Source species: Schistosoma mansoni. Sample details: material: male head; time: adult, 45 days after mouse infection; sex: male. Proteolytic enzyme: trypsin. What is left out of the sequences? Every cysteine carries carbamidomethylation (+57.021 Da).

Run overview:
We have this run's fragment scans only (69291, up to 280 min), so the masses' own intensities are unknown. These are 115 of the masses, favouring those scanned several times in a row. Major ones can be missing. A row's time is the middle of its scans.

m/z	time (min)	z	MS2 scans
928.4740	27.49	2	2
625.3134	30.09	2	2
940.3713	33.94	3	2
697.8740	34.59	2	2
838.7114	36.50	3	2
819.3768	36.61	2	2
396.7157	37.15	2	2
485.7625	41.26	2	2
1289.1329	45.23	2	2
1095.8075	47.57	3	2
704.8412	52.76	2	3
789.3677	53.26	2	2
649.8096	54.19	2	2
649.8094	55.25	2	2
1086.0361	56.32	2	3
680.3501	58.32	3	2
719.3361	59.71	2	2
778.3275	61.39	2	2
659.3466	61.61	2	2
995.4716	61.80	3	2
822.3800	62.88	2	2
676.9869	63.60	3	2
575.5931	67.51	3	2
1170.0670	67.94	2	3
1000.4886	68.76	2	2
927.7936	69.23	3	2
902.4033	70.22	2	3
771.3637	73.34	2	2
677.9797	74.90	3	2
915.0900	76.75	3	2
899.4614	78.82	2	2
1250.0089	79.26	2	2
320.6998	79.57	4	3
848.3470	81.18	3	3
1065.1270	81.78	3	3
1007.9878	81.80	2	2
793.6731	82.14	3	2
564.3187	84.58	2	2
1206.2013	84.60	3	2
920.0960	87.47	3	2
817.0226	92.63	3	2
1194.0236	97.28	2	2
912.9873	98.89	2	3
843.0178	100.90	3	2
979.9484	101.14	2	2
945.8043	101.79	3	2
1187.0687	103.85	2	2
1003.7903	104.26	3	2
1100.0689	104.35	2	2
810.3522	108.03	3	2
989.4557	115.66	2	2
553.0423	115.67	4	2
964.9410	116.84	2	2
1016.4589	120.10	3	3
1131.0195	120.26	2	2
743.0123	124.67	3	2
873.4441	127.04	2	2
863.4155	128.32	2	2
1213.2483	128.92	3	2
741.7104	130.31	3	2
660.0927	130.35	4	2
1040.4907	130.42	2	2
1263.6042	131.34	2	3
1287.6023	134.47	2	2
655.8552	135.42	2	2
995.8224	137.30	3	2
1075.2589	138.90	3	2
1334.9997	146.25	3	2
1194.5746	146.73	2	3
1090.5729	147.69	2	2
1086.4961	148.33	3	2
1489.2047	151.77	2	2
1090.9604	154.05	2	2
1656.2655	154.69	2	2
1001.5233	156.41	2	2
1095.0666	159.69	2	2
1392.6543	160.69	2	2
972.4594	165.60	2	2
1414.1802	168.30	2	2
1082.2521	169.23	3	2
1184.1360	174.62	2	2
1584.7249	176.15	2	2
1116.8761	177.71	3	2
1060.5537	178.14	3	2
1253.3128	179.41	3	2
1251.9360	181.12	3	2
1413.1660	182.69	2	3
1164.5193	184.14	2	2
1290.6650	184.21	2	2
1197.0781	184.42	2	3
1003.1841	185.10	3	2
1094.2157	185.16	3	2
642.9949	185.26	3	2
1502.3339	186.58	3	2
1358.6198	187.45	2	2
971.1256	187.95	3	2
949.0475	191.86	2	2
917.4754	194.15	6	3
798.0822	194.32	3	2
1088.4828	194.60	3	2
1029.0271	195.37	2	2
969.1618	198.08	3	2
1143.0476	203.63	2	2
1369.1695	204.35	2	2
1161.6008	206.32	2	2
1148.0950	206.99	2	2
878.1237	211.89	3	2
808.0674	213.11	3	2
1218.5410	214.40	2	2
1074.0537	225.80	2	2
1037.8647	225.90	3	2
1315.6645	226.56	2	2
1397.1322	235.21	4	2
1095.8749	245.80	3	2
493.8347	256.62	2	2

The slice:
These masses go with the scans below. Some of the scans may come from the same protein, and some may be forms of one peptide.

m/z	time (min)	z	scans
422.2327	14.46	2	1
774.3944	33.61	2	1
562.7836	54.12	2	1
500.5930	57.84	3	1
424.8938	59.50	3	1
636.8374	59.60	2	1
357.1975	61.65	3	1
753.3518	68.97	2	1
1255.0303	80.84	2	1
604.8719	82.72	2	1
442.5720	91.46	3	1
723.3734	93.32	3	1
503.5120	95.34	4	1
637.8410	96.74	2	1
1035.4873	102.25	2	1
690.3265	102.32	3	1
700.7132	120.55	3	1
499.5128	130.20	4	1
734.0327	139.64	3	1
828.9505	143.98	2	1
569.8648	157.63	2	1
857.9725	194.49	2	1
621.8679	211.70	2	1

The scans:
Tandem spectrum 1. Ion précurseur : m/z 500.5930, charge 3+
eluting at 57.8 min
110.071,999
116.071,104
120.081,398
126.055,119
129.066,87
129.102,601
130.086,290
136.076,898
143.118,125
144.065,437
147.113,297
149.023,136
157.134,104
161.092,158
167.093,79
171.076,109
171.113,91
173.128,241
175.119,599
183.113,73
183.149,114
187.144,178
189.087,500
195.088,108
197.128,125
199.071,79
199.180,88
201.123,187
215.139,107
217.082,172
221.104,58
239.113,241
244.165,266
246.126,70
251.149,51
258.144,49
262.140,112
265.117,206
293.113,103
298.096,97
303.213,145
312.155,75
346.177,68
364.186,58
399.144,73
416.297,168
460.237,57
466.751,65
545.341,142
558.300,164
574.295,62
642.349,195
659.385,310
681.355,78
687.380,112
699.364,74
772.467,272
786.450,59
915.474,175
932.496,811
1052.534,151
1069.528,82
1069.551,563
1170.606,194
Candidate sequences:
1. DTLTHCINELKR: confident, 99%
Protein: ATP synthase subunit b (G4VJX8)
Explained peaks: 110.071 immonium H; 175.119 y_1+; 187.144 internal-TL-CO; 189.087 a_2+; 197.128 internal-TL-H2O; 199.071 b_2-H2O+; 215.139 internal-TL; 217.082 b_2+; 221.104 internal-TH-H2O; 239.113 internal-TH; 298.096 internal-HC; 303.213 y_2+; 312.155 b_3-H2O+; 399.144 internal-THC; 416.297 y_3+; 466.751 y_7++; 545.341 y_4+; 642.349 y_10++; 659.385 y_5+; 772.467 y_6+; 915.474 y_7-NH3+; 932.496 y_7+; 1052.534 y_8-NH3+; 1069.551 y_8+; 1170.606 y_9+

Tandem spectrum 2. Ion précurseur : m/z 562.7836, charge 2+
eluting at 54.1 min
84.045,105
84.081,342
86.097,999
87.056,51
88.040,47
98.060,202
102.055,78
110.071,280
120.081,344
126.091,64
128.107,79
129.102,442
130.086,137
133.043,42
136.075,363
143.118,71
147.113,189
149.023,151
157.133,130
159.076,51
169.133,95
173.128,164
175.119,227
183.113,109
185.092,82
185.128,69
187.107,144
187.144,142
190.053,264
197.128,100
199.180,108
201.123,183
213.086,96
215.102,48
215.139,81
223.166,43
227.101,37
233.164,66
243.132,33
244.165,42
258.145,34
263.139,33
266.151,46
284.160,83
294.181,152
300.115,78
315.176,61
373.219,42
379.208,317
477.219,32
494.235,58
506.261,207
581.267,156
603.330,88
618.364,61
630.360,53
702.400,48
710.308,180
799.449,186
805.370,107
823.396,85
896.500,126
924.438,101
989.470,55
Candidate sequences: no reliable match

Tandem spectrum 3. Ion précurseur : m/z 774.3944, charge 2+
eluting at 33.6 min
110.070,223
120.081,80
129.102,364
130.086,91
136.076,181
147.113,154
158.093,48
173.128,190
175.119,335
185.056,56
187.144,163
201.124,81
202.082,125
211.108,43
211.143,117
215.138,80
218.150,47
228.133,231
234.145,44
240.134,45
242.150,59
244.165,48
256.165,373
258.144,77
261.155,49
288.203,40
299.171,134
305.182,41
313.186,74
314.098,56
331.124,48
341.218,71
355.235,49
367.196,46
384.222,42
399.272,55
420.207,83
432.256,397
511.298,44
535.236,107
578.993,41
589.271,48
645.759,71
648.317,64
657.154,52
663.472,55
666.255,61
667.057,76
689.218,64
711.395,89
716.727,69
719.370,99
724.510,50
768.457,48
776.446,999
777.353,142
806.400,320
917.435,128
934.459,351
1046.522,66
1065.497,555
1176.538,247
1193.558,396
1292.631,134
Candidate sequences:
1. VGVVQMQSTADKER: confident, 99%
Protein: bis(5'-adenosyl)-triphosphatase (A0A3Q0KKA9)
Explained peaks: 129.102 a_2+; 158.093 y_1-NH3+; 175.119 y_1+; 228.133 internal-VQ; 240.134 internal-KE-H2O; 256.165 b_3+; 258.144 internal-KE; 355.235 b_4+; 384.222 internal-GVVQ; 432.256 y_3+; 719.370 y_6+; 806.400 y_7+; 917.435 y_8-NH3+; 934.459 y_8+; 1065.497 y_9+; 1176.538 y_10-NH3+; 1193.558 y_10+; 1292.631 y_11+

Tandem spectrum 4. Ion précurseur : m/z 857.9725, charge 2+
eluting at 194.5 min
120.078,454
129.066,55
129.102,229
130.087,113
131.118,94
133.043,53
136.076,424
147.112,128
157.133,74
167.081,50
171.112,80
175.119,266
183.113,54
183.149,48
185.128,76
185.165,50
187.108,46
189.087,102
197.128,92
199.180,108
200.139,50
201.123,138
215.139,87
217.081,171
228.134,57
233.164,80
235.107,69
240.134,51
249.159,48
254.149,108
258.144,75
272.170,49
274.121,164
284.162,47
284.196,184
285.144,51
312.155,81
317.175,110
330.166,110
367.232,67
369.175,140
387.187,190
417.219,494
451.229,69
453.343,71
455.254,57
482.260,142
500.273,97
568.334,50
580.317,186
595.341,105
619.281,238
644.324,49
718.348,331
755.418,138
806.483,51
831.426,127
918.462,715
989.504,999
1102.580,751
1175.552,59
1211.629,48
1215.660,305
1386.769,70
Candidate sequences:
1. SELGLLLASLVSDNQR: confident, 99%
Protein: Serine/threonine-protein phosphatase 4 regulatory subunit 4-like (A0A5K4F325)
Explained peaks: 157.133 internal-LA-CO; 171.112 internal-LG; 175.119 y_1+; 183.113 internal-SL-H2O; 185.128 internal-LA; 187.108 internal-VS; 189.087 a_2+; 201.123 internal-SL; 217.081 b_2+; 284.196 internal-LGL; 312.155 b_3-H2O+; 330.166 b_3+; 369.175 b_4-H2O+; 387.187 b_4+; 417.219 y_3+; 451.229 y_8-NH3++; 482.260 b_5-H2O+; 500.273 b_5+; 595.341 b_6-H2O+; 619.281 y_5+; 718.348 y_6+; 831.426 y_7+; 918.462 y_8+; 989.504 y_9+; 1102.580 y_10+; 1215.660 y_11+

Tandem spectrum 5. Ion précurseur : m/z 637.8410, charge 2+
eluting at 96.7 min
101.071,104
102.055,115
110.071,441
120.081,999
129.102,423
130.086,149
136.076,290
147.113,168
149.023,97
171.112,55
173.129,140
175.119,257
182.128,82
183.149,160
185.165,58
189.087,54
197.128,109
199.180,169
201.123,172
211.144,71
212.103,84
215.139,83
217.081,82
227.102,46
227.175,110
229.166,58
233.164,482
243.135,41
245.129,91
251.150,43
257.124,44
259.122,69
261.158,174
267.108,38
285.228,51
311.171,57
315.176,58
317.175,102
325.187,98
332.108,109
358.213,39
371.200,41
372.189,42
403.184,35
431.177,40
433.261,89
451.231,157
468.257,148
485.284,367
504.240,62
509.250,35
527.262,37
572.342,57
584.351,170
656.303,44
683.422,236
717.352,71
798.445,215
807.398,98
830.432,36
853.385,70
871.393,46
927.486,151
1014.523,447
Candidate sequences:
1. FLSEDVVPNVR: confident, 99%
Protein: Serine/threonine-protein phosphatase 4 regulatory subunit 4-like (A0A5K4F325)
Explained peaks: 102.055 immonium E; 120.081 immonium F; 173.129 internal-LS-CO; 175.119 y_1+; 189.087 internal-SE-CO; 197.128 internal-VP; 201.123 internal-LS; 212.103 internal-PN; 217.081 internal-SE; 233.164 a_2+; 261.158 b_2+; 311.171 internal-VPN; 332.108 internal-SED; 371.200 y_3-NH3+; 431.177 internal-SEDV; 468.257 y_4-NH3+; 485.284 y_4+; 584.351 y_5+; 683.422 y_6+; 798.445 y_7+; 927.486 y_8+; 1014.523 y_9+

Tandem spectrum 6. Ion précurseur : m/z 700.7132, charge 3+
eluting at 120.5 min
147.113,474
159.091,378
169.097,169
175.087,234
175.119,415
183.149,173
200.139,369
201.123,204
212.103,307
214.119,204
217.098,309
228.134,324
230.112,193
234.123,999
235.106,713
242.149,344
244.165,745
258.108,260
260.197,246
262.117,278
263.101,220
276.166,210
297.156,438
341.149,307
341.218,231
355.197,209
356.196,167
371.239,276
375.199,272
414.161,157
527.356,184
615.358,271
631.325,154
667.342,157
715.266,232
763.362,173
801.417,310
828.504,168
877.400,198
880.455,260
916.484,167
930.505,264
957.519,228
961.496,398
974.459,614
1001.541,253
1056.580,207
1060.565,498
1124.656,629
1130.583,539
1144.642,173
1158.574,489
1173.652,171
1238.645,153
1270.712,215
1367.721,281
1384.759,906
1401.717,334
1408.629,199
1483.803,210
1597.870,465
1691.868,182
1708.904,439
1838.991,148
Candidate sequences:
1. NFLQNVNTIVRPNLNTDK: confident, 99%
Protein: Smp_200440 (A0A3Q0KUM9)
Explained peaks: 147.113 y_1+; 230.112 y_4-H2O++; 234.123 a_2+; 262.117 b_2+; 356.196 internal-LQN; 375.199 b_3+; 801.417 y_7+; 957.519 y_8+; 1056.580 y_9+; 1270.712 y_11+; 1367.721 y_12-NH3+; 1384.759 y_12+; 1483.803 y_13+; 1597.870 y_14+; 1708.904 y_15-NH3+; 1838.991 b_16+
Further peaks fit a co-eluting peptide: NLIVSELQLDTR, charge 2, m/z 700.89; its peaks: 175.119 y_1+; 228.134 b_2+; 276.166 y_2+; 341.218 b_3+; 961.496 y_8+; 1060.565 y_9+; 1173.652 y_10+

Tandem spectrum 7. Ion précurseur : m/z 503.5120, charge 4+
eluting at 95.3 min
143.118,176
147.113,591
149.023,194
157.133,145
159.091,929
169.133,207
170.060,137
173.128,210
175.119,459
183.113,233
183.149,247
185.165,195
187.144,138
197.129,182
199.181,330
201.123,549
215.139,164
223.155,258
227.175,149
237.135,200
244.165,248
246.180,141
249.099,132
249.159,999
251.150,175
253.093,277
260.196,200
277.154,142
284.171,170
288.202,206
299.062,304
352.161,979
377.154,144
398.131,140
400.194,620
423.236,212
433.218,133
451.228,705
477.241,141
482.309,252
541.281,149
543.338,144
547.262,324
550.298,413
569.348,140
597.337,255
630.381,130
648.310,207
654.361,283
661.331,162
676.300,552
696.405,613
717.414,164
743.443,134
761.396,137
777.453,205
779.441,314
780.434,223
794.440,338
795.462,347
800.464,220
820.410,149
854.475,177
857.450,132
Candidate sequences:
1. YIQQHM[Oxidation]VNWVVDHVVK: confident, 99%
Protein: ATP synthase subunit b (G4VJX8)
Explained peaks: 147.113 y_1+; 159.091 immonium W; 173.128 y_3++; 246.180 y_2+; 249.159 a_2+; 277.154 b_2+; 352.161 internal-VDH; 451.228 internal-VVDH; 482.309 y_4+; 597.337 y_5+; 696.405 y_6+; 777.453 y_7-H2O+; 795.462 y_7+

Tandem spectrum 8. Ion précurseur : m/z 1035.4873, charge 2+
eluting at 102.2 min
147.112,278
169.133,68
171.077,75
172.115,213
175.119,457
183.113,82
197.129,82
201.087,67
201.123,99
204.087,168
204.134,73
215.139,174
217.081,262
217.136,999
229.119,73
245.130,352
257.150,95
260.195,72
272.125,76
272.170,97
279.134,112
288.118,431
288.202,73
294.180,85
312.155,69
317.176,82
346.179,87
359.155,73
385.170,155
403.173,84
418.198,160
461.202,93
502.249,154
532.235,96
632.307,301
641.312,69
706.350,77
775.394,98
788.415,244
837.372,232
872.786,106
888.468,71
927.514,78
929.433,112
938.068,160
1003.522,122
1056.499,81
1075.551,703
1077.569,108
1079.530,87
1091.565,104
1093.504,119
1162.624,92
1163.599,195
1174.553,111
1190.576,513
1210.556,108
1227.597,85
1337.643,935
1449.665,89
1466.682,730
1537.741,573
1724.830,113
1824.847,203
Candidate sequences:
1. MITDAAEFDSTVRPCIDK isolated at M+1: confident, 99%
Protein: Serine/threonine-protein phosphatase 4 regulatory subunit 4-like (A0A5K4F325)
Explained peaks: 147.112 y_1+; 183.113 internal-TV-H2O; 197.129 internal-IT-H2O; 201.087 internal-AE; 201.123 internal-TV; 215.139 internal-IT; 217.081 internal-TD; 217.136 a_2+; 229.119 internal-ID; 245.130 b_2+; 288.118 internal-TDA; 346.179 b_3+; 359.155 internal-TDAA; 461.202 b_4+; 532.235 b_5+; 632.307 y_5+; 788.415 y_6+; 1075.551 y_9+; 1190.576 y_10+; 1337.643 y_11+; 1449.665 y_12-NH3+; 1466.682 y_12+; 1537.741 y_13+; 1824.847 y_16+

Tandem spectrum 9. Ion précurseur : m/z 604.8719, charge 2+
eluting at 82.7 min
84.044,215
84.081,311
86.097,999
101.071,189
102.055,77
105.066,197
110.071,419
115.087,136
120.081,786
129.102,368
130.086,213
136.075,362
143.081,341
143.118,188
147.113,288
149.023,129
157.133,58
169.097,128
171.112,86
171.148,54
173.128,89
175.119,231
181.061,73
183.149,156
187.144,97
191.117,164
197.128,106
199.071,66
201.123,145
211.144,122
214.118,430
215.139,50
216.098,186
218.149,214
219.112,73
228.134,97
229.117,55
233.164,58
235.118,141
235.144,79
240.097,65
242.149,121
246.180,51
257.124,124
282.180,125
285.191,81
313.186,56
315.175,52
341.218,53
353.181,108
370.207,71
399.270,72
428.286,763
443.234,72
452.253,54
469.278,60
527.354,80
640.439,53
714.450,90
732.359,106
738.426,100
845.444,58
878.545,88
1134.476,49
Candidate sequences:
1. AAAVQQLVPLAK: confident, 99%
Protein: Serine/threonine-protein phosphatase 4 regulatory subunit 4-like (A0A5K4F325)
Explained peaks: 84.044 immonium Q-NH3; 84.081 immonium K-NH3; 86.097 immonium L/I; 101.071 immonium Q; 115.087 a_2+; 129.102 y_1-H2O+; 130.086 y_1-NH3+; 143.081 b_2+; 147.113 y_1+; 201.123 y_2-NH3+; 214.118 b_3+; 218.149 y_2+; 242.149 internal-AAV; 282.180 internal-PLA; 285.191 a_4+; 313.186 b_4+; 341.218 internal-QLV; 370.207 internal-QQL; 428.286 y_4+; 469.278 internal-VQQL; 527.354 y_5+; 640.439 y_6+

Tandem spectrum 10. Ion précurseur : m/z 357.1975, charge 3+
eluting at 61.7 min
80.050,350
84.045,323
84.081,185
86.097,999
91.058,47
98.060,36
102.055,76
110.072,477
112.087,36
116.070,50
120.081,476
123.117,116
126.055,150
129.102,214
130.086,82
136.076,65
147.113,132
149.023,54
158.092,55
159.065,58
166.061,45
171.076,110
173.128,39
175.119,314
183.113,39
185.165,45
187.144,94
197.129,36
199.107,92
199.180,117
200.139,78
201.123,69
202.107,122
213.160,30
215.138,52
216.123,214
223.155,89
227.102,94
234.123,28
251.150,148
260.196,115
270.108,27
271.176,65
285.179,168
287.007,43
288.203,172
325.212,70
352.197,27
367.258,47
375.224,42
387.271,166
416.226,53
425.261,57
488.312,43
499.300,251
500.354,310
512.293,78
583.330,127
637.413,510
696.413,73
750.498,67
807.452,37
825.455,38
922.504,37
Candidate sequences:
1. FPELASHLR: confident, 99%
Protein: bis(5'-adenosyl)-triphosphatase (A0A3Q0KKA9)
Explained peaks: 84.045 immonium E-H2O; 86.097 immonium L/I; 102.055 immonium E; 110.072 immonium H; 112.087 immonium R-NH3; 120.081 immonium F; 158.092 y_1-NH3+; 175.119 y_1+; 271.176 y_2-NH3+; 288.203 y_2+; 425.261 y_3+; 512.293 y_4+; 583.330 y_5+; 696.413 y_6+; 807.452 y_7-H2O+; 825.455 y_7+; 922.504 y_8+

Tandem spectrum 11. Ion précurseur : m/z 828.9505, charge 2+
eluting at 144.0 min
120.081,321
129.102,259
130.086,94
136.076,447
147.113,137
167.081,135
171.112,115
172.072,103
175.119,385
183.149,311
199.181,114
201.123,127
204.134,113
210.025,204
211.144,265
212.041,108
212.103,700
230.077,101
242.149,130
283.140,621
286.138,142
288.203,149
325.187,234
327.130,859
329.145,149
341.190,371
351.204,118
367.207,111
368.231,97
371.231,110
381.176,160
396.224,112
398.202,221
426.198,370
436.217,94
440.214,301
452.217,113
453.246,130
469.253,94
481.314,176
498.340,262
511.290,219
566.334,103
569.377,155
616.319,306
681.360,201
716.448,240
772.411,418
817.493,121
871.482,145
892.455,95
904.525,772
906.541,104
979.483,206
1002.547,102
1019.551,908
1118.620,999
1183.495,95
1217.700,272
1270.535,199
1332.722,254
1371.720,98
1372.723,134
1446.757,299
Candidate sequences:
1. LPNDVVDSTFAPIIR: confident, 99%
Protein: Serine/threonine-protein phosphatase 4 regulatory subunit 4-like (A0A5K4F325)
Explained peaks: 120.081 immonium F; 175.119 y_1+; 183.149 a_2+; 211.144 b_2+; 212.103 internal-PN; 230.077 internal-ND; 288.203 y_2+; 325.187 b_3+; 327.130 internal-PND; 329.145 internal-NDV; 426.198 internal-PNDV; 440.214 b_4+; 481.314 y_4-NH3+; 498.340 y_4+; 569.377 y_5+; 716.448 y_6+; 772.411 y_14++; 817.493 y_7+; 904.525 y_8+; 1019.551 y_9+; 1118.620 y_10+; 1217.700 y_11+; 1332.722 y_12+; 1446.757 y_13+

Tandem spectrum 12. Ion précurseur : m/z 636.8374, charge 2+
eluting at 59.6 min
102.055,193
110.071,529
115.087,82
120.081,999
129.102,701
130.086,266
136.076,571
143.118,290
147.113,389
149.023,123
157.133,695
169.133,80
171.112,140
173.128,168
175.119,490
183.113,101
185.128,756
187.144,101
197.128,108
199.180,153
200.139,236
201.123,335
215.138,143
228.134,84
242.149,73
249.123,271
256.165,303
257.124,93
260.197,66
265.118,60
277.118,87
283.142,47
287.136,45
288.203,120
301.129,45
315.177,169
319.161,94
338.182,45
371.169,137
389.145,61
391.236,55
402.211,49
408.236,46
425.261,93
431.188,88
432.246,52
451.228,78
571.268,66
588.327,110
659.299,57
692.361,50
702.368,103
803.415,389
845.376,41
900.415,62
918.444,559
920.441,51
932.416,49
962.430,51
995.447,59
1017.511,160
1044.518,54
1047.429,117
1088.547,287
Candidate sequences:
1. ALAVDTNYHLR: confident, 99%
Protein: Serine/threonine-protein phosphatase 4 regulatory subunit 4-like (A0A5K4F325)
Explained peaks: 110.071 immonium H; 136.076 immonium Y; 143.118 internal-AV-CO; 157.133 a_2+; 171.112 internal-AV; 175.119 y_1+; 185.128 b_2+; 256.165 b_3+; 288.203 y_2+; 301.129 internal-YH; 402.211 y_6++; 408.236 y_3-NH3+; 425.261 y_3+; 588.327 y_4+; 702.368 y_5+; 803.415 y_6+; 918.444 y_7+; 1017.511 y_8+; 1088.547 y_9+

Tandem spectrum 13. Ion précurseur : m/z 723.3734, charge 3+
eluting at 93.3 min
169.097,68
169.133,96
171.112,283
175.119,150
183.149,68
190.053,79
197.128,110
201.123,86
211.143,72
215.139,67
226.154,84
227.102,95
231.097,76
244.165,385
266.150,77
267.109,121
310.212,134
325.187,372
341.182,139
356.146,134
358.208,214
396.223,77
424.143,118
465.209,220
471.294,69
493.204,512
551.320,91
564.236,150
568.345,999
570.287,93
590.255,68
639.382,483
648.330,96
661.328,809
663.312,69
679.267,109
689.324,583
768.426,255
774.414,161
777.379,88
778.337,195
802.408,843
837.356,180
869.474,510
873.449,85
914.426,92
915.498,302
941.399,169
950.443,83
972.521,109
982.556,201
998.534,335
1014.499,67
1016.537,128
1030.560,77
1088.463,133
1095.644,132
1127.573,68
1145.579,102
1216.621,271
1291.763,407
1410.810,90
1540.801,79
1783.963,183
Candidate sequences:
1. GITPAQEKDTLTHCINELK: tentative, 60%
Protein: ATP synthase subunit b (G4VJX8), if the peptide is right
Explained peaks: 171.112 b_2+; 244.165 a_3+; 1014.499 y_8+; 1127.573 y_9+

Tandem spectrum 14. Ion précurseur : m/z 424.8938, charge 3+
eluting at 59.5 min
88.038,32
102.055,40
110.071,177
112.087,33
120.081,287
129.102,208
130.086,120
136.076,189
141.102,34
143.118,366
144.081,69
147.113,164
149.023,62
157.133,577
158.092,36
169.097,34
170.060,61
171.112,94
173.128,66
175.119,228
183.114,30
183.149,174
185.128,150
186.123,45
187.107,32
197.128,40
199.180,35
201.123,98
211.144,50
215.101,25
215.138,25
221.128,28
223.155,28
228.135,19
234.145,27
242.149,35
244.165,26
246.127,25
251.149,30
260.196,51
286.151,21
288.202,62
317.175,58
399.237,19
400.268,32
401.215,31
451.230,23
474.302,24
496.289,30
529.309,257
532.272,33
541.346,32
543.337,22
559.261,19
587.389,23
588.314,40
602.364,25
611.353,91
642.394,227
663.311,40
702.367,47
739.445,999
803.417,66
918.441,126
Same neutral mass as scan 12, at another charge and at about the same time. The peaks in common include scan 12's b_2+, y_1+, y_2+, y_5+, y_6+ and y_7+.
Candidate sequences:
1. ALAVDTNYHLR: confident, 99%
Protein: Serine/threonine-protein phosphatase 4 regulatory subunit 4-like (A0A5K4F325)
Explained peaks: 88.038 immonium D; 110.071 immonium H; 112.087 immonium R-NH3; 136.076 immonium Y; 157.133 a_2+; 158.092 y_1-NH3+; 175.119 y_1+; 185.128 b_2+; 286.151 y_4-NH3++; 288.202 y_2+; 401.215 y_10+++; 702.367 y_5+; 803.417 y_6+; 918.441 y_7+

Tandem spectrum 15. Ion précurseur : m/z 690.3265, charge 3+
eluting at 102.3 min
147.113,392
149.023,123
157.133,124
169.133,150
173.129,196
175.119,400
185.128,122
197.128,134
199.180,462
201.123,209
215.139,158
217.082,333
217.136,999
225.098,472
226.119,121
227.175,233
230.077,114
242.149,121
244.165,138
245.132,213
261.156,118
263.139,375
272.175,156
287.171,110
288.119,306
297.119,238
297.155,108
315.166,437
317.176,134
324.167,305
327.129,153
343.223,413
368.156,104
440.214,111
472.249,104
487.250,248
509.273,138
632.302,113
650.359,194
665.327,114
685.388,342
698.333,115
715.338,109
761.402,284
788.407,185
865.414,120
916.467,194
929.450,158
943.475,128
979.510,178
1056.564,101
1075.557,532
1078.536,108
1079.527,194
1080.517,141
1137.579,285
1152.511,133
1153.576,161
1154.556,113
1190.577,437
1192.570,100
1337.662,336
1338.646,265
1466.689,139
Candidate sequences:
1. MITDAAEFDSTVRPCIDK: fairly confident, 90%
Protein: Serine/threonine-protein phosphatase 4 regulatory subunit 4-like (A0A5K4F325)
Explained peaks: 147.113 y_1+; 217.136 a_2+; 245.132 b_2+; 288.119 internal-TDA; 632.302 y_5+; 788.407 y_6+; 1075.557 y_9+; 1190.577 y_10+; 1337.662 y_11+; 1466.689 y_12+

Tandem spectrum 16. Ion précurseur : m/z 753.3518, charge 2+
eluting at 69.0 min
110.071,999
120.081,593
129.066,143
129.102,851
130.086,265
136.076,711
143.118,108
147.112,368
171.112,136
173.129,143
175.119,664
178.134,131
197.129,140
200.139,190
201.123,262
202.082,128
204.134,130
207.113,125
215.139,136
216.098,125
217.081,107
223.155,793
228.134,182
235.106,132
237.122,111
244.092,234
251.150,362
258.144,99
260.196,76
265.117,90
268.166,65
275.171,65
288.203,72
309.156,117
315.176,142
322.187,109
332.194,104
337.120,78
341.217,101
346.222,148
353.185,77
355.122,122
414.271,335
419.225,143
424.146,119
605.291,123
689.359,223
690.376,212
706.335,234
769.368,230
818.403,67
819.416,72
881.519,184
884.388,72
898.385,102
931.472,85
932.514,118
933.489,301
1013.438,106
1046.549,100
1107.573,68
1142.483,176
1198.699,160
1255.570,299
Candidate sequences:
1. HIIEEDLYCASR: fairly confident, 90%
Protein: Serine/threonine-protein phosphatase 4 regulatory subunit 4-like (A0A5K4F325)
Explained peaks: 110.071 immonium H; 136.076 immonium Y; 175.119 y_1+; 223.155 a_2+; 251.150 b_2+; 315.176 y_3-H2O+; 346.222 b_3-H2O+; 769.368 y_6+; 884.388 y_7+; 1013.438 y_8+; 1142.483 y_9+; 1255.570 y_10+

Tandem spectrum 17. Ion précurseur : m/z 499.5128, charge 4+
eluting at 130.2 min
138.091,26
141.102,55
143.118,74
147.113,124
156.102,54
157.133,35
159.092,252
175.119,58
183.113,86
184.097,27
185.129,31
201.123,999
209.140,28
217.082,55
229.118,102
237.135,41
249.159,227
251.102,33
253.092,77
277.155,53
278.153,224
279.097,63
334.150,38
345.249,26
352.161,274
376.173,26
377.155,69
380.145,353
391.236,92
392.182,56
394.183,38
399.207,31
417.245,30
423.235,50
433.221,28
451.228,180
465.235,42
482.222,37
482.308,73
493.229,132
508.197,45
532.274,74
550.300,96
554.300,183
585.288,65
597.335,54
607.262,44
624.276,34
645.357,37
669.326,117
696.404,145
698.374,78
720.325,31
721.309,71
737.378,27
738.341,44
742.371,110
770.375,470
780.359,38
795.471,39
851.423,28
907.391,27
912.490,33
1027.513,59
Compared with scan 7, the neutral mass is about 16.00 Da lighter. Recurring here: scan 7's b_2+, y_1+, y_4+, y_5+, y_6+ and y_7+.
Candidate sequences:
1. YIQQHMVNWVVDHVVK: fairly confident, 90%
Protein: ATP synthase subunit b (G4VJX8)
Explained peaks: 147.113 y_1+; 159.092 immonium W; 249.159 a_2+; 277.155 b_2+; 345.249 y_3+; 392.182 b_6-H2O++; 482.308 y_4+; 597.335 y_5+; 696.404 y_6+; 795.471 y_7+; 851.423 y_14-NH3++

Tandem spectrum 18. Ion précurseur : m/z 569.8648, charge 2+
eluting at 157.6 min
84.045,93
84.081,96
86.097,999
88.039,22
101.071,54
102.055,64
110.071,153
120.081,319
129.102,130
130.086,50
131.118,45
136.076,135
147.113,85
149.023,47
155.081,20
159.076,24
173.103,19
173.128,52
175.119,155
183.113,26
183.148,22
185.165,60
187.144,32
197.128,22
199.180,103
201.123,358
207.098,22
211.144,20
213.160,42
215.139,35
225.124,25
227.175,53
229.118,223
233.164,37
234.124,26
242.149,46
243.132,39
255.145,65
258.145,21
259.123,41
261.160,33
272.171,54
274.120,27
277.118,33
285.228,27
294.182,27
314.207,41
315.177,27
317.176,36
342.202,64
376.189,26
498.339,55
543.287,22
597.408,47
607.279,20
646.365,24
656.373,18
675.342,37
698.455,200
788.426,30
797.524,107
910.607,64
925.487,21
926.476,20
Candidate sequences:
1. DILVTVLLPR: confident, 99%
Protein: Serine/threonine-protein phosphatase 4 regulatory subunit 4-like (A0A5K4F325)
Explained peaks: 86.097 immonium L/I; 88.039 a_1+; 175.119 y_1+; 183.148 internal-LP-CO; 185.165 internal-LV-CO; 199.180 internal-IL-CO; 201.123 a_2+; 211.144 internal-LP; 213.160 internal-LV; 227.175 internal-IL; 229.118 b_2+; 255.145 y_2-NH3+; 272.171 y_2+; 314.207 a_3+; 342.202 b_3+; 498.339 y_4+; 597.408 y_5+; 698.455 y_6+; 797.524 y_7+; 910.607 y_8+

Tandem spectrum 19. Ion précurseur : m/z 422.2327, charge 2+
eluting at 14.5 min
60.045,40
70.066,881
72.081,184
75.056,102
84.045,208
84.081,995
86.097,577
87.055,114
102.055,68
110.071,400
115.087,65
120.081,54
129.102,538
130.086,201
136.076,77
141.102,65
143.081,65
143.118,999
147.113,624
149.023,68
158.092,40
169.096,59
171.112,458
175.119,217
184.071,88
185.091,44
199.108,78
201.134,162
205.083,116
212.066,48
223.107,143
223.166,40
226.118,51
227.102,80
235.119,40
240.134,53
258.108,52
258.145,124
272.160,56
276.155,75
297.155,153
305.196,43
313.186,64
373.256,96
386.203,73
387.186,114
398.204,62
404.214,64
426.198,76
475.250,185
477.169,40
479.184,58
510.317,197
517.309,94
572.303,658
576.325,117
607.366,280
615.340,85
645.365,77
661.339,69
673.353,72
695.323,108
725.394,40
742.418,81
Candidate sequences:
1. GITPAQEK: confident, 99%
Protein: ATP synthase subunit b (G4VJX8)
Explained peaks: 70.066 immonium P; 84.045 immonium E-H2O; 84.081 immonium K-NH3; 86.097 immonium L/I; 102.055 immonium E; 129.102 y_1-H2O+; 130.086 y_1-NH3+; 141.102 internal-PA-CO; 143.118 a_2+; 147.113 y_1+; 169.096 internal-PA; 171.112 b_2+; 199.108 internal-TP; 258.108 internal-QE; 258.145 y_2-H2O+; 272.160 b_3+; 276.155 y_2+; 297.155 internal-PAQ; 386.203 y_3-H2O+; 387.186 y_3-NH3+; 398.204 internal-TPAQ; 404.214 y_3+; 426.198 internal-PAQE; 475.250 y_4+; 572.303 y_5+; 673.353 y_6+

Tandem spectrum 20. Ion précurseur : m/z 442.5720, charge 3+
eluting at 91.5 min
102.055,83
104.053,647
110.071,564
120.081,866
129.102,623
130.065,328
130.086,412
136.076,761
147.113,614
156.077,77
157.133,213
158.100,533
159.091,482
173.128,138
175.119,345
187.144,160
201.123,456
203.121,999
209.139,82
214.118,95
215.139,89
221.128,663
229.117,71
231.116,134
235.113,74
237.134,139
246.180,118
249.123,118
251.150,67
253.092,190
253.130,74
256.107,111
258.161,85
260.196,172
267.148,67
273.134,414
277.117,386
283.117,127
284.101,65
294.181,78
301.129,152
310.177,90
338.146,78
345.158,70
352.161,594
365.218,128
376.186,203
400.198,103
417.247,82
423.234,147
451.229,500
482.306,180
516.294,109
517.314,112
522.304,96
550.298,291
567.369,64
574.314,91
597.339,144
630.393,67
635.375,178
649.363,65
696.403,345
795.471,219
Against scan 17, this peptide measures about 669.33 Da lighter. The peaks in common include scan 17's y_1+, y_4+, y_5+, y_6+ and y_7+.
Candidate sequences:
1. MVNWVVDHVVK: confident, 99%
Protein: ATP synthase subunit b (G4VJX8)
Explained peaks: 104.053 immonium M; 110.071 immonium H; 129.102 y_1-H2O+; 130.086 y_1-NH3+; 147.113 y_1+; 159.091 immonium W; 173.128 y_3++; 203.121 a_2+; 231.116 b_2+; 246.180 y_2+; 345.158 b_3+; 352.161 internal-VDH; 400.198 internal-VNW; 451.229 internal-VVDH; 482.306 y_4+; 597.339 y_5+; 696.403 y_6+; 795.471 y_7+

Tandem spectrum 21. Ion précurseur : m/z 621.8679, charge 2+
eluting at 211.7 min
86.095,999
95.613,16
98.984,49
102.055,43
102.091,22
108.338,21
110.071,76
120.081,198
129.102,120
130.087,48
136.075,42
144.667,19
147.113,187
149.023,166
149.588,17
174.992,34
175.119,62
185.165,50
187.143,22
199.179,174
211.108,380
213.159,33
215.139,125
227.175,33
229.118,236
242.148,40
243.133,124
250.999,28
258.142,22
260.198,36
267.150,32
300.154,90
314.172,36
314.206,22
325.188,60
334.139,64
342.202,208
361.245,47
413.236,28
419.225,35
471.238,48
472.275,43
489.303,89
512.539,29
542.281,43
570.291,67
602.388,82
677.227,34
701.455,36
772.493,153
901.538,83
Candidate sequences:
1. [Acetyl]-SVLEAVLQTLK: confident, 99%
Protein: Serine/threonine-protein phosphatase 4 regulatory subunit 4-like (A0A5K4F325)
Explained peaks: 86.095 immonium L/I; 102.055 a_1+; 129.102 y_1-H2O+; 130.087 y_1-NH3+; 147.113 y_1+; 185.165 internal-VL-CO; 187.143 internal-TL-CO; 211.108 b_2-H2O+; 213.159 internal-VL; 215.139 internal-TL; 229.118 b_2+; 242.148 internal-LQ; 243.133 internal-LE; 260.198 y_2+; 300.154 internal-EAV; 314.172 internal-LEA; 314.206 a_3+; 342.202 b_3+; 361.245 y_3+; 471.238 b_4+; 472.275 y_4-NH3+; 489.303 y_4+; 542.281 b_5+; 602.388 y_5+; 701.455 y_6+; 772.493 y_7+; 901.538 y_8+

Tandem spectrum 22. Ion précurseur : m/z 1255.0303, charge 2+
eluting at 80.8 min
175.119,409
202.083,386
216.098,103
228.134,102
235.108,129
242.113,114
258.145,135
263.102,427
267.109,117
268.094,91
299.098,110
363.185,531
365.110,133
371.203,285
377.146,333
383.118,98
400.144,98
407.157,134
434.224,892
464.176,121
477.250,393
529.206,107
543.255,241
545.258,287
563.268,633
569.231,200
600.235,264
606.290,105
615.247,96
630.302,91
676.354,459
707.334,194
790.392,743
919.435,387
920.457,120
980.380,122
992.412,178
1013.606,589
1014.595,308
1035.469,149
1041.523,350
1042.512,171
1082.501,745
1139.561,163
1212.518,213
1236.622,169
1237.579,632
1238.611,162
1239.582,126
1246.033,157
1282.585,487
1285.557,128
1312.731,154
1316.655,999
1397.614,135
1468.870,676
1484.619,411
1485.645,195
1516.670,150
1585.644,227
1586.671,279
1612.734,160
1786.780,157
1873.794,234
Candidate sequences:
1. FDNSTASSNTSDAEYENLEASEK: confident, 99%
Protein: Serine/threonine-protein phosphatase 4 regulatory subunit 4-like (A0A5K4F325)
Explained peaks: 202.083 internal-NS; 216.098 internal-NT; 228.134 internal-NL; 235.108 a_2+; 258.145 y_2-H2O+; 263.102 b_2+; 363.185 y_3+; 377.146 b_3+; 407.157 internal-YEN; 434.224 y_4+; 464.176 b_4+; 545.258 y_5-H2O+; 563.268 y_5+; 676.354 y_6+; 790.392 y_7+; 919.435 y_8+; 1082.501 y_9+; 1246.033 p-H2O++; 1282.585 y_11+; 1397.614 y_12+; 1484.619 y_13+; 1786.780 y_16+; 1873.794 y_17+

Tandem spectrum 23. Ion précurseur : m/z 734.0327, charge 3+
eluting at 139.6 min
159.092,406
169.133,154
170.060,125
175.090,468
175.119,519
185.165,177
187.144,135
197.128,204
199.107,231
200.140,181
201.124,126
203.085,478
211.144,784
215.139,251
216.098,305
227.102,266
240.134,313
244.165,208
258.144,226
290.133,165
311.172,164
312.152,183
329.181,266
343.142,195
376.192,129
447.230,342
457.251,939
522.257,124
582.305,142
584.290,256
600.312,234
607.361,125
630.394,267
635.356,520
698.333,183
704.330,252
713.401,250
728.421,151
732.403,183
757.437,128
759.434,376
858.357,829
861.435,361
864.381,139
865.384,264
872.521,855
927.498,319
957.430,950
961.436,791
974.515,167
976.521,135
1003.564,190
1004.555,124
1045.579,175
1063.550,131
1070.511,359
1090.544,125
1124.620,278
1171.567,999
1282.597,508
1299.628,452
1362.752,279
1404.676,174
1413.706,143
Candidate sequences:
1. AMASVITNLQTLVCNHGGASR: fairly confident, 90%
Protein: Serine/threonine-protein phosphatase 4 regulatory subunit 4-like (A0A5K4F325)
Explained peaks: 175.090 a_2+; 175.119 y_1+; 203.085 b_2+; 216.098 internal-GAS; 240.134 internal-ASV-H2O; 258.144 internal-ASV; 311.172 internal-ITN-H2O; 329.181 internal-ITN; 343.142 b_4-H2O+; 447.230 y_5+; 584.290 y_6+; 698.333 y_7+; 858.357 y_8+; 957.430 y_9+; 1070.511 y_10+; 1171.567 y_11+; 1282.597 y_12-NH3+; 1299.628 y_12+

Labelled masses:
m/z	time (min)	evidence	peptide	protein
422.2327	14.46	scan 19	GITPAQEK	ATP synthase subunit b (G4VJX8)
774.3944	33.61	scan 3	VGVVQMQSTADKER	bis(5'-adenosyl)-triphosphatase (A0A3Q0KKA9)
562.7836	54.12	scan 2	no label	-
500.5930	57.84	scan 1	DTLTHCINELKR	ATP synthase subunit b (G4VJX8)
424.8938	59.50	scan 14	ALAVDTNYHLR	Serine/threonine-protein phosphatase 4 regulatory subunit 4-like (A0A5K4F325)
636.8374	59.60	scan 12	ALAVDTNYHLR	Serine/threonine-protein phosphatase 4 regulatory subunit 4-like (A0A5K4F325)
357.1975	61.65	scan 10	FPELASHLR	bis(5'-adenosyl)-triphosphatase (A0A3Q0KKA9)
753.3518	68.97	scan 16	HIIEEDLYCASR	Serine/threonine-protein phosphatase 4 regulatory subunit 4-like (A0A5K4F325)
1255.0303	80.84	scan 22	FDNSTASSNTSDAEYENLEASEK	Serine/threonine-protein phosphatase 4 regulatory subunit 4-like (A0A5K4F325)
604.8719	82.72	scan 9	AAAVQQLVPLAK	Serine/threonine-protein phosphatase 4 regulatory subunit 4-like (A0A5K4F325)
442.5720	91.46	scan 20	MVNWVVDHVVK	ATP synthase subunit b (G4VJX8)
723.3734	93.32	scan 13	GITPAQEKDTLTHCINELK (uncertain)	ATP synthase subunit b (G4VJX8), if the peptide is right
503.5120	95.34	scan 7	YIQQHM[Oxidation]VNWVVDHVVK	ATP synthase subunit b (G4VJX8)
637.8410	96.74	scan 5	FLSEDVVPNVR	Serine/threonine-protein phosphatase 4 regulatory subunit 4-like (A0A5K4F325)
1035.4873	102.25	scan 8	MITDAAEFDSTVRPCIDK isolated at M+1	Serine/threonine-protein phosphatase 4 regulatory subunit 4-like (A0A5K4F325)
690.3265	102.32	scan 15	MITDAAEFDSTVRPCIDK	Serine/threonine-protein phosphatase 4 regulatory subunit 4-like (A0A5K4F325)
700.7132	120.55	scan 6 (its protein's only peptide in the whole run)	NFLQNVNTIVRPNLNTDK	Smp_200440 (A0A3Q0KUM9) (rests on one peptide)
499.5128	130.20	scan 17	YIQQHMVNWVVDHVVK	ATP synthase subunit b (G4VJX8)
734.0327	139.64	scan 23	AMASVITNLQTLVCNHGGASR	Serine/threonine-protein phosphatase 4 regulatory subunit 4-like (A0A5K4F325)
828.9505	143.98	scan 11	LPNDVVDSTFAPIIR	Serine/threonine-protein phosphatase 4 regulatory subunit 4-like (A0A5K4F325)
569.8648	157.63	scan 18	DILVTVLLPR	Serine/threonine-protein phosphatase 4 regulatory subunit 4-like (A0A5K4F325)
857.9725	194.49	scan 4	SELGLLLASLVSDNQR	Serine/threonine-protein phosphatase 4 regulatory subunit 4-like (A0A5K4F325)
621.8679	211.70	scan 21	[Acetyl]-SVLEAVLQTLK	Serine/threonine-protein phosphatase 4 regulatory subunit 4-like (A0A5K4F325)

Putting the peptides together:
- Scans 1, 7, 17, 19 and 20: 4 peptides of ATP synthase subunit b (G4VJX8). These scans cover residues 251-286 of its 297 residues. Scan 13 may belong here too.
- Scans 3 and 10: 2 peptides of bis(5'-adenosyl)-triphosphatase (A0A3Q0KKA9). These scans cover residues 31-44 and 201-209 of its 489 residues.
- Scans 4, 5, 8, 9, 11, 12, 14, 15, 16, 18, 21, 22 and 23: 11 peptides of Serine/threonine-protein phosphatase 4 regulatory subunit 4-like (A0A5K4F325). These scans cover residues 2-12, 16-38, 135-161, 202-213, 221-236, 252-269, 281-301, 336-345, 588-598 and 686-696 of its 749 residues.